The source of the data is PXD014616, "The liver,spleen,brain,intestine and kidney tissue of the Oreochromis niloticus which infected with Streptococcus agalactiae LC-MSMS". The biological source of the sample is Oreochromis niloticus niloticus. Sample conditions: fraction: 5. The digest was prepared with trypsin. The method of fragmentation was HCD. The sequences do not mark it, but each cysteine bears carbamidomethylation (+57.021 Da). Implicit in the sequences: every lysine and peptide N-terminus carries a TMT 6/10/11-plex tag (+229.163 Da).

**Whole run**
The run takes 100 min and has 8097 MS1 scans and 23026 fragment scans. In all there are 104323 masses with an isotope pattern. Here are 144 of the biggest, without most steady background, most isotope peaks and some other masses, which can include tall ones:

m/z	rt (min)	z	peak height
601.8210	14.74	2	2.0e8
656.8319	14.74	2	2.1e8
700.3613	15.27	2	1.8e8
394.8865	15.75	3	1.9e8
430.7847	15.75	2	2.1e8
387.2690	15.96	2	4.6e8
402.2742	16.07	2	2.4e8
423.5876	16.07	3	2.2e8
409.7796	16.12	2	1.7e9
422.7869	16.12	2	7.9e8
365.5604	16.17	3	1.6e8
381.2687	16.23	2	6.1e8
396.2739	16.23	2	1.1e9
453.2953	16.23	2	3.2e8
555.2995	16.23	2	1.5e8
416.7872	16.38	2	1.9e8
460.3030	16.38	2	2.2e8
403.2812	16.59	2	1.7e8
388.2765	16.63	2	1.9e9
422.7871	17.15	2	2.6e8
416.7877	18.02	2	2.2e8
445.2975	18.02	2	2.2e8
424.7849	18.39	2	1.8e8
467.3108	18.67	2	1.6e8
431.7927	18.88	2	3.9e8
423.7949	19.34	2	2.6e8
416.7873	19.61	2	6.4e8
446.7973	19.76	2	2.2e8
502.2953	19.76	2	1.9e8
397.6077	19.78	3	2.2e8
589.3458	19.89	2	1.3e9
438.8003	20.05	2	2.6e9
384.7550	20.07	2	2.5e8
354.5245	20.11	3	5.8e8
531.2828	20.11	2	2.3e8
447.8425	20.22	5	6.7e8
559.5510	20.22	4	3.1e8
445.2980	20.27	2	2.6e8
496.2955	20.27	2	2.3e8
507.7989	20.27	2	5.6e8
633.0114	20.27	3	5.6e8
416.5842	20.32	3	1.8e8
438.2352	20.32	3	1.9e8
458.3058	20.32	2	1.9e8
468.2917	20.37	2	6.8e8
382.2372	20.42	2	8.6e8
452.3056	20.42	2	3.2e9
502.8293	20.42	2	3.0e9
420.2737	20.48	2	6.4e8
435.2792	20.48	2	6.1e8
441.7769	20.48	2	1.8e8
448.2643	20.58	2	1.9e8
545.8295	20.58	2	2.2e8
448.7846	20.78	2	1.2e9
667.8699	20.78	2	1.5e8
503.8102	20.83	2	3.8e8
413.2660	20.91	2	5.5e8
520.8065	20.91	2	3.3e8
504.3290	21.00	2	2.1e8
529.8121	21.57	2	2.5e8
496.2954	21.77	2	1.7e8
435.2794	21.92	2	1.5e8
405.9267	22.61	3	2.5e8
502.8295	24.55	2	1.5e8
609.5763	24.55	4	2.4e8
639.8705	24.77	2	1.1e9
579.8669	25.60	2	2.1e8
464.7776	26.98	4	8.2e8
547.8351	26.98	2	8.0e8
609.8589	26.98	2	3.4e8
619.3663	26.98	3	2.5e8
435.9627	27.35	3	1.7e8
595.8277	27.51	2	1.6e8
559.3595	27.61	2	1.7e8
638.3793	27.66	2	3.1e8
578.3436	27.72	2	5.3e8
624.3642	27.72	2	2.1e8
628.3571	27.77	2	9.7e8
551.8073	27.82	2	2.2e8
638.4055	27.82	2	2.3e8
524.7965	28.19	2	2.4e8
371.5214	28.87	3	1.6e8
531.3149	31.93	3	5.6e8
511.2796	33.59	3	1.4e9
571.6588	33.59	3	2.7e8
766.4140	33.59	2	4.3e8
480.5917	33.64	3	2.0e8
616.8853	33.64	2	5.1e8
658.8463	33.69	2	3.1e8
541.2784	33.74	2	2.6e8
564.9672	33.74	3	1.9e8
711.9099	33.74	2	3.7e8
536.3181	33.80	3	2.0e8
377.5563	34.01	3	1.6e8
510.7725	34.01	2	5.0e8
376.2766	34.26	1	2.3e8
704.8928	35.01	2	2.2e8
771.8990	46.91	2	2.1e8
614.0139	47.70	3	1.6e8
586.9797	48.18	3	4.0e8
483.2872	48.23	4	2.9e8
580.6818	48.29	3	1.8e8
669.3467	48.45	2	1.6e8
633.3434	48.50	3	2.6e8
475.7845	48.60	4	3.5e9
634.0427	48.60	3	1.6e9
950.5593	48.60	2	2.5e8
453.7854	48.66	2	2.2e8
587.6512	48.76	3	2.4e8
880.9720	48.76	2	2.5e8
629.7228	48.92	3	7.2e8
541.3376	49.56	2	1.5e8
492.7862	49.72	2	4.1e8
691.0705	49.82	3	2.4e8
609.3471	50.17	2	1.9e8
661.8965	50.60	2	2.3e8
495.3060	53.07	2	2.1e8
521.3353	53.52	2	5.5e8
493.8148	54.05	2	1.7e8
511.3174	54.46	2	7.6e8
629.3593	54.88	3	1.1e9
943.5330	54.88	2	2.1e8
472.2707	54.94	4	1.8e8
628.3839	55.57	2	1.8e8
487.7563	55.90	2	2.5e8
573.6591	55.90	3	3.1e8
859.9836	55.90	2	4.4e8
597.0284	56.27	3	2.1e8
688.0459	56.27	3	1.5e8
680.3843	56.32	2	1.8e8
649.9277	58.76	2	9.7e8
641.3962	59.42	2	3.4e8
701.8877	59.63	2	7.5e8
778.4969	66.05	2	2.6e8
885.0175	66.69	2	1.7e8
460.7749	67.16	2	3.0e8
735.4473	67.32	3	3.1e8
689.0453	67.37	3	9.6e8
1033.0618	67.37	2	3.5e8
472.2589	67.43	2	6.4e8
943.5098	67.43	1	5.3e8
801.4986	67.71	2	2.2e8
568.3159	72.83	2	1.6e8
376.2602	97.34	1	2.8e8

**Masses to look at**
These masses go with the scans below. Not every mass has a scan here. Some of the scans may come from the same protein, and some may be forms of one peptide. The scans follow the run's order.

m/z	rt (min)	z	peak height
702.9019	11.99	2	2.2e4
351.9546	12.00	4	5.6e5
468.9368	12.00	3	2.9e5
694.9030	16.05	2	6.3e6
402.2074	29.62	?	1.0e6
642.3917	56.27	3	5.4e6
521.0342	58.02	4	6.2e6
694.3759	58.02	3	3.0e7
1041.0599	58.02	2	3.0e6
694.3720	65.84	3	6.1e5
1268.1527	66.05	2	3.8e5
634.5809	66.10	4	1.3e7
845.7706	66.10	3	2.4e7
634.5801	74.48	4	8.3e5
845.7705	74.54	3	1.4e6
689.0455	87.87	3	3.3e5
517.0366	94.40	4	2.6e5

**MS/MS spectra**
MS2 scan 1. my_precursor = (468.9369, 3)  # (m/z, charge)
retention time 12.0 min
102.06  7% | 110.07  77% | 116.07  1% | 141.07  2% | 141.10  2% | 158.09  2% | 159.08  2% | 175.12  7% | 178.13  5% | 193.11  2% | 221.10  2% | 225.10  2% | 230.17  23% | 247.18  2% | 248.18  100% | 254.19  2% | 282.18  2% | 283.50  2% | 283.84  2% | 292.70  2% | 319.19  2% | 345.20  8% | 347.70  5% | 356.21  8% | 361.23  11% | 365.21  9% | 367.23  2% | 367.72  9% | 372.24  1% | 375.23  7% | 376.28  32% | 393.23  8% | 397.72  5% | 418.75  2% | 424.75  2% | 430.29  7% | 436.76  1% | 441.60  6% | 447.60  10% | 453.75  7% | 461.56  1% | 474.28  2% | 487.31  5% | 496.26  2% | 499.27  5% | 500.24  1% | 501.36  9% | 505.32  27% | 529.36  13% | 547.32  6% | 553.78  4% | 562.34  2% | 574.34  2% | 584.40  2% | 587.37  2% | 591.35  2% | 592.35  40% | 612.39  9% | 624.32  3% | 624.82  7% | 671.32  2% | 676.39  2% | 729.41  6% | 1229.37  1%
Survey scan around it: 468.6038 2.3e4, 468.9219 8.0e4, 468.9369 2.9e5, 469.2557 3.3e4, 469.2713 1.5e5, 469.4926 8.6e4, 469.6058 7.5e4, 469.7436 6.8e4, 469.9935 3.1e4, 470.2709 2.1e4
Marked peaks: 376.28 (y1) | 505.32 (y2) | 592.35 (y3) | 729.41 (y4) | 365.21 (y4++) | 430.29 (b2) | 529.36 (b3) | 676.39 (b4) | 487.31 (y2-H2O) | 574.34 (y3-H2O) | 356.21 (y4-H2O++) | 612.39 (b4-CH4SO) | 501.36 (a3) | 447.60 (p-CH4SO+++) | 225.10 (int HS) | 102.06 (imm. E) | 110.07 (imm. H) | 230.17 (intact tag)
Ranked matches:
1) LSVM[Oxidation]HSEK, very high, 99%
Source protein: a variant or close relative of Hemoglobin subunit epsilon 1 (HBE1, A0A669DNM1)

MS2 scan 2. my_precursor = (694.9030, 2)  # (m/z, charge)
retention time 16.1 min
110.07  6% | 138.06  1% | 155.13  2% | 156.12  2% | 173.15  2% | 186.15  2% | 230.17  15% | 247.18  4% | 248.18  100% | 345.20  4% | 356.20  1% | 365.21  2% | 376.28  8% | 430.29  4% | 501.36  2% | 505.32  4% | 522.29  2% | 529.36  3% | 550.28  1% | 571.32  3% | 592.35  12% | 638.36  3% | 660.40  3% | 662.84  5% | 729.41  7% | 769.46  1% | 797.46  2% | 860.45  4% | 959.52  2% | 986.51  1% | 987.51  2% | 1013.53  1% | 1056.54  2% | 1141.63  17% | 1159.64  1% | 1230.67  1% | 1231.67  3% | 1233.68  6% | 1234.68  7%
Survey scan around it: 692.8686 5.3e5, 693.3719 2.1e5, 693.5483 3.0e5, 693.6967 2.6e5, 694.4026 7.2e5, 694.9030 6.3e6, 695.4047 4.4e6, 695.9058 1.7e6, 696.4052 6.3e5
Relative to scan 1, the neutral mass is about 16.00 Da lighter. Recurring here: scan 1's b2, b3, y1, y2, y3, y4 and y4++. Moved by the same mass: that scan's b4 to 660.40.
Marked peaks: 376.28 (y1) | 505.32 (y2) | 592.35 (y3) | 729.41 (y4) | 365.21 (y4++) | 860.45 (y5) | 959.52 (y6) | 430.29 (b2) | 529.36 (b3) | 660.40 (b4) | 797.46 (b5) | 1013.53 (b7) | 356.20 (y4-H2O++) | 501.36 (a3) | 769.46 (a5) | 110.07 (imm. H) | 230.17 (intact tag)
Ranked matches:
1) LSVMHSEK, very high, 99%
Source protein: a variant or close relative of Hemoglobin subunit epsilon 1 (HBE1, A0A669DNM1)

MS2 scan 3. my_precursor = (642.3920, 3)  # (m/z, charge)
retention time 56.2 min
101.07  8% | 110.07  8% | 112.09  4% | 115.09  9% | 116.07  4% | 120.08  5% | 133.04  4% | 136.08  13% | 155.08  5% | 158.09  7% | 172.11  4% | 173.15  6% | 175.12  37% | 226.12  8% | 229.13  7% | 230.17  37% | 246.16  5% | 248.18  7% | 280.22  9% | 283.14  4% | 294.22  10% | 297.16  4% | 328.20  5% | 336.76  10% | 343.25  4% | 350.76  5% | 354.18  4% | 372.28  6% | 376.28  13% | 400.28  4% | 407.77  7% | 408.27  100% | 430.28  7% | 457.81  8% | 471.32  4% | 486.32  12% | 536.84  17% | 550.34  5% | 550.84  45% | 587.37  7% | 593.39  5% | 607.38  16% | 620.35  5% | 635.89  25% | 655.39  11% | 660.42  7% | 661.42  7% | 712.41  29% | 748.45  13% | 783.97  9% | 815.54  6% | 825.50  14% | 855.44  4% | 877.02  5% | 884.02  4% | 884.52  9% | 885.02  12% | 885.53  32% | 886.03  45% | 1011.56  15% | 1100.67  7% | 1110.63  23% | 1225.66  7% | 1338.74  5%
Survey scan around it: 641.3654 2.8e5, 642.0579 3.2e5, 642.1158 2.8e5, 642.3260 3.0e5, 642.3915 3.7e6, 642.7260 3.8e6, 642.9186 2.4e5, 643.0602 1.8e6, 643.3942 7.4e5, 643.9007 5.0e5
Marked peaks: 175.12 (y1) | 246.16 (y2) | 430.28 (y4) | 655.39 (y6) | 328.20 (y6++) | 712.41 (y7) | 825.50 (y8) | 1011.56 (y10) | 1110.63 (y11) | 1225.66 (y12) | 1338.74 (y13) | 294.22 (b1++) | 350.76 (b2++) | 815.54 (b3) | 408.27 (b3++) | 457.81 (b4++) | 486.32 (b5++) | 1100.67 (b6) | 550.84 (b6++) | 607.38 (b7++) | 635.89 (b8++) | 748.45 (b10++) | 783.97 (b11++) | 158.09 (y1-NH3) | 229.13 (y2-NH3) | 155.08 (int GP) | 226.12 (int PQ) | 283.14 (int GPQ) | 297.16 (int PQA) | 354.18 (int GPQA) | 101.07 (imm. Q) | 112.09 (imm. R-NH3) | 230.17 (intact tag)
Ranked matches:
1) KIDVGEIGPQALAR, very high, 99%
Source protein: a variant or close relative of Hemoglobin subunit epsilon 1 (HBE1, A0A669DNM1)

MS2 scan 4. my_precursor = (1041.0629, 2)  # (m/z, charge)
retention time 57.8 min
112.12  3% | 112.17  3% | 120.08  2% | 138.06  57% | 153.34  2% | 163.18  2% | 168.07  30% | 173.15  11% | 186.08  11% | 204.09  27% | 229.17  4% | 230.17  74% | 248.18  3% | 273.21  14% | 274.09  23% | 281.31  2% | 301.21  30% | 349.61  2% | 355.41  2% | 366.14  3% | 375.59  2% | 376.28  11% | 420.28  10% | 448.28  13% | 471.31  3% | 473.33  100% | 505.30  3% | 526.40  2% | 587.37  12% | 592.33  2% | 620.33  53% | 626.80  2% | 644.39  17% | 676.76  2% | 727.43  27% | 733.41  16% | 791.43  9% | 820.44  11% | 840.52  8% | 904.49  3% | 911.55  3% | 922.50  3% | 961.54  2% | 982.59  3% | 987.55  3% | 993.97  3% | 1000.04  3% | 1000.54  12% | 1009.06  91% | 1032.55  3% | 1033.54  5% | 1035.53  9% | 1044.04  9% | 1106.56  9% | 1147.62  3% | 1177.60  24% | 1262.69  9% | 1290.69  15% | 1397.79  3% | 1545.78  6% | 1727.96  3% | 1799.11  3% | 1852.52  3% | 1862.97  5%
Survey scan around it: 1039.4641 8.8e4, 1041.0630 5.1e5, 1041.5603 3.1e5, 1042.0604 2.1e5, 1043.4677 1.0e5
Marked peaks: 376.28 (y1) | 473.33 (y2) | 587.37 (y3) | 644.39 (y4) | 791.43 (y5) | 301.21 (b1) | 448.28 (b2) | 505.30 (b3) | 620.33 (b4) | 733.41 (b5) | 820.44 (b6) | 1035.53 (b8) | 1106.56 (b9) | 1177.60 (b10) | 1290.69 (b11) | 727.43 (y5-CH4SO) | 840.52 (y6-CH4SO) | 911.55 (y7-CH4SO) | 982.59 (y8-CH4SO) | 1397.79 (y12-CH4SO) | 273.21 (a1) | 420.28 (a2) | 592.33 (a4) | 1262.69 (a11) | 1009.06 (p-CH4SO++) | 1032.55 (p-NH3++) | 120.08 (imm. F) | 230.17 (intact tag)
Ranked matches:
1) AFGDLSTNAAIM[Oxidation]GNPK, very high, 99%
Source protein: a variant or close relative of Hemoglobin subunit epsilon 1 (HBE1, A0A669DNM1)

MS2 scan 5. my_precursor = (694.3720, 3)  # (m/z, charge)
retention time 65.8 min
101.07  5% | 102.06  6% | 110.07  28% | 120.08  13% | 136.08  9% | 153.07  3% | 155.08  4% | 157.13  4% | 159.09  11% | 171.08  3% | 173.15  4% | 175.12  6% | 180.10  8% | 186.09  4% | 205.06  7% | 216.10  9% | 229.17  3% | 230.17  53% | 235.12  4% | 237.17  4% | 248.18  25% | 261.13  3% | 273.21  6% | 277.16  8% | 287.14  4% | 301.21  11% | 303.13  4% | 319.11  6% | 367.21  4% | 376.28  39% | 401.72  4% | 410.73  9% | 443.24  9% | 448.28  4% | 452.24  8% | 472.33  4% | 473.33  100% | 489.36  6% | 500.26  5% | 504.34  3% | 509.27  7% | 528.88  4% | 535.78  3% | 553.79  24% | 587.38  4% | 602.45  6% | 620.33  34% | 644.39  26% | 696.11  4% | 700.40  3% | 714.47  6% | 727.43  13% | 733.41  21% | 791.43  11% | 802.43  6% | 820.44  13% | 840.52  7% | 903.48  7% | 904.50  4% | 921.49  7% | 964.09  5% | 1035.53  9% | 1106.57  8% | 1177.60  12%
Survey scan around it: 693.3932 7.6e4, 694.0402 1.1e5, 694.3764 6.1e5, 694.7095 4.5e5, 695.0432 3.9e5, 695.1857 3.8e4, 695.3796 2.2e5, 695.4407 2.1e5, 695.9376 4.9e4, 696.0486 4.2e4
Same neutral mass as scan 4, at another charge, but 8 min later. Recurring here: that scan's b8, b9, b10, y1, y2, y3, y4 and y5.
Marked peaks: 376.28 (y1) | 473.33 (y2) | 237.17 (y2++) | 587.38 (y3) | 644.39 (y4) | 791.43 (y5) | 301.21 (b1) | 448.28 (b2) | 620.33 (b4) | 733.41 (b5) | 820.44 (b6) | 921.49 (b7) | 1035.53 (b8) | 1106.57 (b9) | 1177.60 (b10) | 727.43 (y5-CH4SO) | 840.52 (y6-CH4SO) | 802.43 (b6-H2O) | 903.48 (b7-H2O) | 273.21 (a1) | 186.09 (int NA) | 205.06 (int M[Oxidation]G) | 216.10 (int TN) | 261.13 (int IM[Oxidation]) | 287.14 (int TNA) | 303.13 (int STN) | 319.11 (int M[Oxidation]GN) | 120.08 (imm. F) | 230.17 (intact tag)
Ranked matches:
1) AFGDLSTNAAIM[Oxidation]GNPK, high, 90%
Source protein: a variant or close relative of Hemoglobin subunit epsilon 1 (HBE1, A0A669DNM1)

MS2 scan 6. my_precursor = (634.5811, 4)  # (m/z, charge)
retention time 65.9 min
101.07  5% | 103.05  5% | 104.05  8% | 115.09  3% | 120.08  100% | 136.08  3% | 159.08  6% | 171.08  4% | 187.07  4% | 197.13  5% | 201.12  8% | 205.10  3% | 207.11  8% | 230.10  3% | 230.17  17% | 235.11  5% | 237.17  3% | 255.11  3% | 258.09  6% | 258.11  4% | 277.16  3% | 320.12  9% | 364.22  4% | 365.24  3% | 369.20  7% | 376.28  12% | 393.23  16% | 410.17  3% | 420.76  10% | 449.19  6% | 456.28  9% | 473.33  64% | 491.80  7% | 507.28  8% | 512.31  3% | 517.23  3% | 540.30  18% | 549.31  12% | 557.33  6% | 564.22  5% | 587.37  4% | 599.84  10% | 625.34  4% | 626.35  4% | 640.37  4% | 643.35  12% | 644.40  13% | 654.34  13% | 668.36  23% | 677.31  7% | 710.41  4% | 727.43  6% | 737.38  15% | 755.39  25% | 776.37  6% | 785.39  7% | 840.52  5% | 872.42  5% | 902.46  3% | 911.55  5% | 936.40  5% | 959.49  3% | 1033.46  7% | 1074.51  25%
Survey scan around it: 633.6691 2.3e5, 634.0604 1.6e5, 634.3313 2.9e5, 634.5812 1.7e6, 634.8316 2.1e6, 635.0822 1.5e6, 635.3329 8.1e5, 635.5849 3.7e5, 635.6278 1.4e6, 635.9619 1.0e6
Marked peaks: 376.28 (y1) | 473.33 (y2) | 237.17 (y2++) | 587.37 (y3) | 644.40 (y4) | 393.23 (b1) | 540.30 (b2) | 668.36 (b3) | 755.39 (b4) | 902.46 (b5) | 959.49 (b6) | 1074.51 (b7) | 727.43 (y5-CH4SO) | 840.52 (y6-CH4SO) | 911.55 (y7-CH4SO) | 737.38 (b4-H2O) | 365.24 (a1) | 512.31 (a2) | 640.37 (a3) | 201.12 (int LS) | 205.10 (int FG) | 207.11 (int SF-CO) | 235.11 (int SF) | 320.12 (int FGD) | 101.07 (imm. Q) | 104.05 (imm. M) | 120.08 (imm. F) | 136.08 (imm. Y) | 230.17 (intact tag)
Ranked matches:
1) YFQSFGDLSTNAAIM[Oxidation]GNPK, very high, 99%
Source protein: Hemoglobin subunit epsilon 1 (HBE1, A0A669DNM1) (or a close relative)

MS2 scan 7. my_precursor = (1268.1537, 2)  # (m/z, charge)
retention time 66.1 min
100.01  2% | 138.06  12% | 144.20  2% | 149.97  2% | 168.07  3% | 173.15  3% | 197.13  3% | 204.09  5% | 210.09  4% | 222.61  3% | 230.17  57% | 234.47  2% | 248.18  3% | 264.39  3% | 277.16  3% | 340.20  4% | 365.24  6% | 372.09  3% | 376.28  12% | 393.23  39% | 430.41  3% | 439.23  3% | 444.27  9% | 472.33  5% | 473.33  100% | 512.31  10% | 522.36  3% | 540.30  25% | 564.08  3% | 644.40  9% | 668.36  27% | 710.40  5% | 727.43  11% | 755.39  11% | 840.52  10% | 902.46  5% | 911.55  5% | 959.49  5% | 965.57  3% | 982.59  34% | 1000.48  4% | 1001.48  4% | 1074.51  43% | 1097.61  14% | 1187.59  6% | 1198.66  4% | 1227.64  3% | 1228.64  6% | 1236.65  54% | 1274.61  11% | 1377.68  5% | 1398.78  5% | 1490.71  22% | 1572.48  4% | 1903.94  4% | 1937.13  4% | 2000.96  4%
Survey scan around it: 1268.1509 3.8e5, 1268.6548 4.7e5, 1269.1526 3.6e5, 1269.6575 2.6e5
The same neutral mass as scan 6, in a different charge state and at about the same time. The peaks in common include that scan's b3, b4, b5, b6, b7, y1, y2 and y4.
Marked peaks: 376.28 (y1) | 473.33 (y2) | 644.40 (y4) | 393.23 (b1) | 540.30 (b2) | 668.36 (b3) | 755.39 (b4) | 902.46 (b5) | 959.49 (b6) | 1074.51 (b7) | 1187.59 (b8) | 727.43 (y5-CH4SO) | 840.52 (y6-CH4SO) | 911.55 (y7-CH4SO) | 982.59 (y8-CH4SO) | 365.24 (a1) | 512.31 (a2) | 230.17 (intact tag)
Ranked matches:
1) YFQSFGDLSTNAAIM[Oxidation]GNPK, very high, 99%
Source protein: Hemoglobin subunit epsilon 1 (HBE1, A0A669DNM1) (or a close relative)

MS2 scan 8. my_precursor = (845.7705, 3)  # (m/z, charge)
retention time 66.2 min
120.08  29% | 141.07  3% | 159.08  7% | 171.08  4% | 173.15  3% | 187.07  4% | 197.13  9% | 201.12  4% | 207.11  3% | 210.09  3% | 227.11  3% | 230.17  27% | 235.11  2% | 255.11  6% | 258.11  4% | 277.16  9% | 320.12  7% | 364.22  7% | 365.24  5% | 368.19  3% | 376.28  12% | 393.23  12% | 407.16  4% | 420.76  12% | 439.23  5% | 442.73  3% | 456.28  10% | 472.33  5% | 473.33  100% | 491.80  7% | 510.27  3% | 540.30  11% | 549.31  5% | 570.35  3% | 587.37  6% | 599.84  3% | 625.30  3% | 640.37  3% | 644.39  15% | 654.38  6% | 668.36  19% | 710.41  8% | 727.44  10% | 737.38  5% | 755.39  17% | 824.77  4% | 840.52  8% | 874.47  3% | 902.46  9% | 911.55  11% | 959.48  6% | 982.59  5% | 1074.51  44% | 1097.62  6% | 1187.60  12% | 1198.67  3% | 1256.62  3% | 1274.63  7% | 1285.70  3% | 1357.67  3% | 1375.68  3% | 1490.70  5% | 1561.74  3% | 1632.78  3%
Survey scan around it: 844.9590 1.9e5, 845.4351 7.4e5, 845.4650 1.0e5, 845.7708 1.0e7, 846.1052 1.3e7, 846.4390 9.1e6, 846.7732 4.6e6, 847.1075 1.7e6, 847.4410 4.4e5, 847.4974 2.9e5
Same neutral mass as scan 7, in a different charge state and at about the same time. Recurring here: scan 7's b4, b5, b6, b7, b8, y1, y2 and y4.
Marked peaks: 376.28 (y1) | 473.33 (y2) | 587.37 (y3) | 644.39 (y4) | 393.23 (b1) | 540.30 (b2) | 668.36 (b3) | 755.39 (b4) | 902.46 (b5) | 959.48 (b6) | 1074.51 (b7) | 1187.60 (b8) | 1274.63 (b9) | 1375.68 (b10) | 570.35 (y3-NH3) | 727.44 (y5-CH4SO) | 840.52 (y6-CH4SO) | 911.55 (y7-CH4SO) | 982.59 (y8-CH4SO) | 737.38 (b4-H2O) | 1256.62 (b9-H2O) | 1357.67 (b10-H2O) | 365.24 (a1) | 640.37 (a3) | 874.47 (a5) | 201.12 (int LS) | 207.11 (int SF-CO) | 235.11 (int SF) | 320.12 (int FGD) | 407.16 (int SFGD) | 120.08 (imm. F) | 230.17 (intact tag)
Ranked matches:
1) YFQSFGDLSTNAAIM[Oxidation]GNPK, very high, 99%
Source protein: Hemoglobin subunit epsilon 1 (HBE1, A0A669DNM1) (or a close relative)

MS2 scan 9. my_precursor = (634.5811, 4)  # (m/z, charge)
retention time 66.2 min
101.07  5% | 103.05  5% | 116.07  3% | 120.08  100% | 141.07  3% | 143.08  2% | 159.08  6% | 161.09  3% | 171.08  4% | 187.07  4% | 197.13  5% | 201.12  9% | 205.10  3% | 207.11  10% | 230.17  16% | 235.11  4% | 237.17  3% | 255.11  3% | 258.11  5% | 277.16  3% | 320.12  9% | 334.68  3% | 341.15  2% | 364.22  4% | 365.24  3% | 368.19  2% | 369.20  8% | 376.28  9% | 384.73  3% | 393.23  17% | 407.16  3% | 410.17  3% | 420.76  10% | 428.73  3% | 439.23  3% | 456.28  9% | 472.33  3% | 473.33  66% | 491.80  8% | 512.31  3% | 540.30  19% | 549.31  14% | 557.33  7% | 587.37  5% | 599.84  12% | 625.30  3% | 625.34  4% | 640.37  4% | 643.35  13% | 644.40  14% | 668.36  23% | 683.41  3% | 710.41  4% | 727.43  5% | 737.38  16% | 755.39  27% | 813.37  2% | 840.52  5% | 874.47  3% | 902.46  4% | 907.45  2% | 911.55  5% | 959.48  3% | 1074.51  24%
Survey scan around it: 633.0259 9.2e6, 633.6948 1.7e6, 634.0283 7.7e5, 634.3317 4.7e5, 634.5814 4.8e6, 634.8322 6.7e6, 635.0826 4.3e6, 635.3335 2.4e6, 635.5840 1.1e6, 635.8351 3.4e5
Same precursor as scan 6 and at about the same time. The peaks in common include that scan's b5, b6, b7, y1, y2, y2++, y3 and y4.
Marked peaks: 376.28 (y1) | 473.33 (y2) | 237.17 (y2++) | 587.37 (y3) | 644.40 (y4) | 393.23 (b1) | 540.30 (b2) | 668.36 (b3) | 755.39 (b4) | 902.46 (b5) | 959.48 (b6) | 1074.51 (b7) | 727.43 (y5-CH4SO) | 840.52 (y6-CH4SO) | 911.55 (y7-CH4SO) | 737.38 (b4-H2O) | 365.24 (a1) | 512.31 (a2) | 640.37 (a3) | 874.47 (a5) | 143.08 (int AA) | 201.12 (int LS) | 205.10 (int FG) | 207.11 (int SF-CO) | 235.11 (int SF) | 320.12 (int FGD) | 407.16 (int SFGD) | 101.07 (imm. Q) | 120.08 (imm. F) | 230.17 (intact tag)
Ranked matches:
1) YFQSFGDLSTNAAIM[Oxidation]GNPK, very high, 99%
Source protein: Hemoglobin subunit epsilon 1 (HBE1, A0A669DNM1) (or a close relative)

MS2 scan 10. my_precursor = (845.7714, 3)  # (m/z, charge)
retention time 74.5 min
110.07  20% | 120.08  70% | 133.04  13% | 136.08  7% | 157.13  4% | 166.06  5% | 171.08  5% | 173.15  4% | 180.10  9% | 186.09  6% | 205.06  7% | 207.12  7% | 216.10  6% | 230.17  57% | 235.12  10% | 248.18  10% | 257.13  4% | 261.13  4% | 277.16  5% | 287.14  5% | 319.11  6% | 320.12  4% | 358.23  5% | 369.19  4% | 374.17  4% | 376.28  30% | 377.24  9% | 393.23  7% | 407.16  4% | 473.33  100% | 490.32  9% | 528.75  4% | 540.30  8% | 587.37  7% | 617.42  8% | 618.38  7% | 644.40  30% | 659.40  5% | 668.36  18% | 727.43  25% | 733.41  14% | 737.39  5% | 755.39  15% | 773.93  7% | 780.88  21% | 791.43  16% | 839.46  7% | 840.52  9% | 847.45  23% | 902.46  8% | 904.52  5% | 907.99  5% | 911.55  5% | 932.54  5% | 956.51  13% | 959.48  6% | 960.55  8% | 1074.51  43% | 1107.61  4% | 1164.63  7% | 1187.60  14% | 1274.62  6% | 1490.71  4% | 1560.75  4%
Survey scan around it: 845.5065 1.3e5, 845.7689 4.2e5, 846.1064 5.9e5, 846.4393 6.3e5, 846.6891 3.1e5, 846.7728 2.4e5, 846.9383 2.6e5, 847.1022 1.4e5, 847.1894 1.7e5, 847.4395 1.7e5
The same neutral mass as scan 7, at another charge, but 8 min later. Shared peaks include scan 7's b4, b5, b6, b7, b8, y1, y2 and y4.
Marked peaks: 376.28 (y1) | 473.33 (y2) | 587.37 (y3) | 644.40 (y4) | 791.43 (y5) | 904.52 (y6) | 393.23 (b1) | 540.30 (b2) | 668.36 (b3) | 755.39 (b4) | 902.46 (b5) | 959.48 (b6) | 1074.51 (b7) | 1187.60 (b8) | 1274.62 (b9) | 1560.75 (b12) | 727.43 (y5-CH4SO) | 840.52 (y6-CH4SO) | 911.55 (y7-CH4SO) | 737.39 (b4-H2O) | 186.09 (int NA) | 205.06 (int M[Oxidation]G) | 216.10 (int QS) | 257.13 (int NAA) | 261.13 (int IM[Oxidation]) | 287.14 (int TNA) | 319.11 (int M[Oxidation]GN) | 320.12 (int FGD) | 374.17 (int STNA) | 407.16 (int SFGD) | 120.08 (imm. F) | 136.08 (imm. Y) | 230.17 (intact tag)
Ranked matches:
1) YFQSFGDLSTNAAIM[Oxidation]GNPK, very high, 99%
Source protein: Hemoglobin subunit epsilon 1 (HBE1, A0A669DNM1) (or a close relative)

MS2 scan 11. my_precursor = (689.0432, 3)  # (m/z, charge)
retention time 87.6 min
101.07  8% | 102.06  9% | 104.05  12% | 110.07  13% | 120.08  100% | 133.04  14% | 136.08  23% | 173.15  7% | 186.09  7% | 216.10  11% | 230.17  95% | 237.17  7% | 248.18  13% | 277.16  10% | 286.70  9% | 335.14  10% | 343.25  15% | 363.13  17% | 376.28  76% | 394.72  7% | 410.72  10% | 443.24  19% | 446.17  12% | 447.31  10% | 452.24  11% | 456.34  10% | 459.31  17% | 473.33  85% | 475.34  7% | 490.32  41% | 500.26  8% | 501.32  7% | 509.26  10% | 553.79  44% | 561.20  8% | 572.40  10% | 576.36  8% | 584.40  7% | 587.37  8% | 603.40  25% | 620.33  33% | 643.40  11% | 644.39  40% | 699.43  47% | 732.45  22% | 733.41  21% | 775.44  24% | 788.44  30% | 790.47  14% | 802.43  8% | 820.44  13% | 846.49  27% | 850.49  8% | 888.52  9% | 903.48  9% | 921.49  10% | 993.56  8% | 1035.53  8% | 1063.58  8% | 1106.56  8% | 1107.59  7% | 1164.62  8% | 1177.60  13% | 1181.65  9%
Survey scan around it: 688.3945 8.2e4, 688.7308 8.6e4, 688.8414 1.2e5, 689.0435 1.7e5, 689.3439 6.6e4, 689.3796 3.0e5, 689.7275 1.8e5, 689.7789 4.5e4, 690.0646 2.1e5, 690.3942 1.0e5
Against scan 5, this peptide measures about 15.99 Da lighter. The peaks in common include that scan's b8, b9, b10, y1, y2, y2++, y3 and y4. Shifted by that mass: that scan's y5 to 775.44.
Marked peaks: 376.28 (y1) | 473.33 (y2) | 237.17 (y2++) | 587.37 (y3) | 644.39 (y4) | 775.44 (y5) | 888.52 (y6) | 620.33 (b4) | 733.41 (b5) | 820.44 (b6) | 921.49 (b7) | 1035.53 (b8) | 1106.56 (b9) | 1177.60 (b10) | 802.43 (b6-H2O) | 903.48 (b7-H2O) | 104.05 (imm. M) | 120.08 (imm. F) | 230.17 (intact tag)
Ranked matches:
1) AFGDLSTNAAIMGNPK, very high, 99%
Source protein: a variant or close relative of Hemoglobin subunit epsilon 1 (HBE1, A0A669DNM1)

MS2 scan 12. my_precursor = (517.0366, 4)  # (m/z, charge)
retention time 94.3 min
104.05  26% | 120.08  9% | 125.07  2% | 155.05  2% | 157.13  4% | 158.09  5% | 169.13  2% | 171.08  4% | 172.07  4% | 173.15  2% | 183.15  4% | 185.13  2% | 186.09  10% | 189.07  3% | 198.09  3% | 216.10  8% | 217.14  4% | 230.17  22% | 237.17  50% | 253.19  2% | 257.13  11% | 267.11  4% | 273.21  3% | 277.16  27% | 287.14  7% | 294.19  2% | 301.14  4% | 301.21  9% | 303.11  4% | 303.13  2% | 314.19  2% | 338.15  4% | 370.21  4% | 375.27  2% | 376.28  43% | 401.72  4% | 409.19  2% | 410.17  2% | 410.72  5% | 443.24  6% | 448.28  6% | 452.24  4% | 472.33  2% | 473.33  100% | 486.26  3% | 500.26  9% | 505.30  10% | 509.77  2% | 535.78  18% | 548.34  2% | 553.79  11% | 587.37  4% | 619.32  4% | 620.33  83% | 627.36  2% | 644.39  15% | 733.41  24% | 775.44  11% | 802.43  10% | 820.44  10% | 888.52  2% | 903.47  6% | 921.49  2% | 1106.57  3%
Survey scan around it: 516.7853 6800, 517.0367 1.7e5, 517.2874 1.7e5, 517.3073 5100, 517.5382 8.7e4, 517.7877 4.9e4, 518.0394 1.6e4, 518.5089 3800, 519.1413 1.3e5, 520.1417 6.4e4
The same neutral mass as scan 11, at another charge, but 7 min later. Shared peaks include that scan's b9, y1, y2, y2++, y3, y4, y5 and y6.
Marked peaks: 376.28 (y1) | 473.33 (y2) | 237.17 (y2++) | 587.37 (y3) | 294.19 (y3++) | 644.39 (y4) | 775.44 (y5) | 888.52 (y6) | 301.21 (b1) | 448.28 (b2) | 505.30 (b3) | 620.33 (b4) | 733.41 (b5) | 820.44 (b6) | 921.49 (b7) | 1106.57 (b9) | 627.36 (y4-NH3) | 314.19 (y4-NH3++) | 802.43 (b6-H2O) | 903.47 (b7-H2O) | 273.21 (a1) | 157.13 (int AI-CO) | 158.09 (int NA-CO) | 172.07 (int GN) | 185.13 (int AI) | 186.09 (int NA) | 189.07 (int MG) | 198.09 (int TN-H2O) | 216.10 (int TN) | 257.13 (int NAA) | 287.14 (int TNA) | 303.11 (int MGN) | 303.13 (int STN) | 370.21 (int NAAI) | 104.05 (imm. M) | 120.08 (imm. F) | 230.17 (intact tag)
Ranked matches:
1) AFGDLSTNAAIMGNPK, very high, 99%
Source protein: a variant or close relative of Hemoglobin subunit epsilon 1 (HBE1, A0A669DNM1)

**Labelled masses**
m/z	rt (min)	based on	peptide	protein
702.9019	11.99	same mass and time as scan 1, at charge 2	LSVM[Oxidation]HSEK	a variant or close relative of HBE1
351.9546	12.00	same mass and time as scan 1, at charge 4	LSVM[Oxidation]HSEK	a variant or close relative of HBE1
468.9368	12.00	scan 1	LSVM[Oxidation]HSEK	a variant or close relative of HBE1
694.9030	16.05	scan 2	LSVMHSEK	a variant or close relative of HBE1
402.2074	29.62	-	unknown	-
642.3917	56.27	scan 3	KIDVGEIGPQALAR	a variant or close relative of HBE1
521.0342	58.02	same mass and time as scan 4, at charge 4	AFGDLSTNAAIM[Oxidation]GNPK	a variant or close relative of HBE1
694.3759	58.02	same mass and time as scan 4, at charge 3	AFGDLSTNAAIM[Oxidation]GNPK	a variant or close relative of HBE1
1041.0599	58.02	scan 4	AFGDLSTNAAIM[Oxidation]GNPK	a variant or close relative of HBE1
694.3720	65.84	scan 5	AFGDLSTNAAIM[Oxidation]GNPK	a variant or close relative of HBE1
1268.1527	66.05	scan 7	YFQSFGDLSTNAAIM[Oxidation]GNPK	HBE1 (or a close relative)
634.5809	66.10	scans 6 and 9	YFQSFGDLSTNAAIM[Oxidation]GNPK	HBE1 (or a close relative)
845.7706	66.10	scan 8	YFQSFGDLSTNAAIM[Oxidation]GNPK	HBE1 (or a close relative)
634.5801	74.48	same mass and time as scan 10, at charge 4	YFQSFGDLSTNAAIM[Oxidation]GNPK	HBE1 (or a close relative)
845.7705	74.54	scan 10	YFQSFGDLSTNAAIM[Oxidation]GNPK	HBE1 (or a close relative)
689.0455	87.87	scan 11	AFGDLSTNAAIMGNPK	a variant or close relative of HBE1
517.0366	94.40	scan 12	AFGDLSTNAAIMGNPK	a variant or close relative of HBE1

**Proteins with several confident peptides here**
- Scans 1, 2, 3, 4, 5, 6, 7, 8, 9, 10, 11 and 12: 4 peptides of Hemoglobin subunit epsilon 1 (HBE1, A0A669DNM1) or of its close relatives.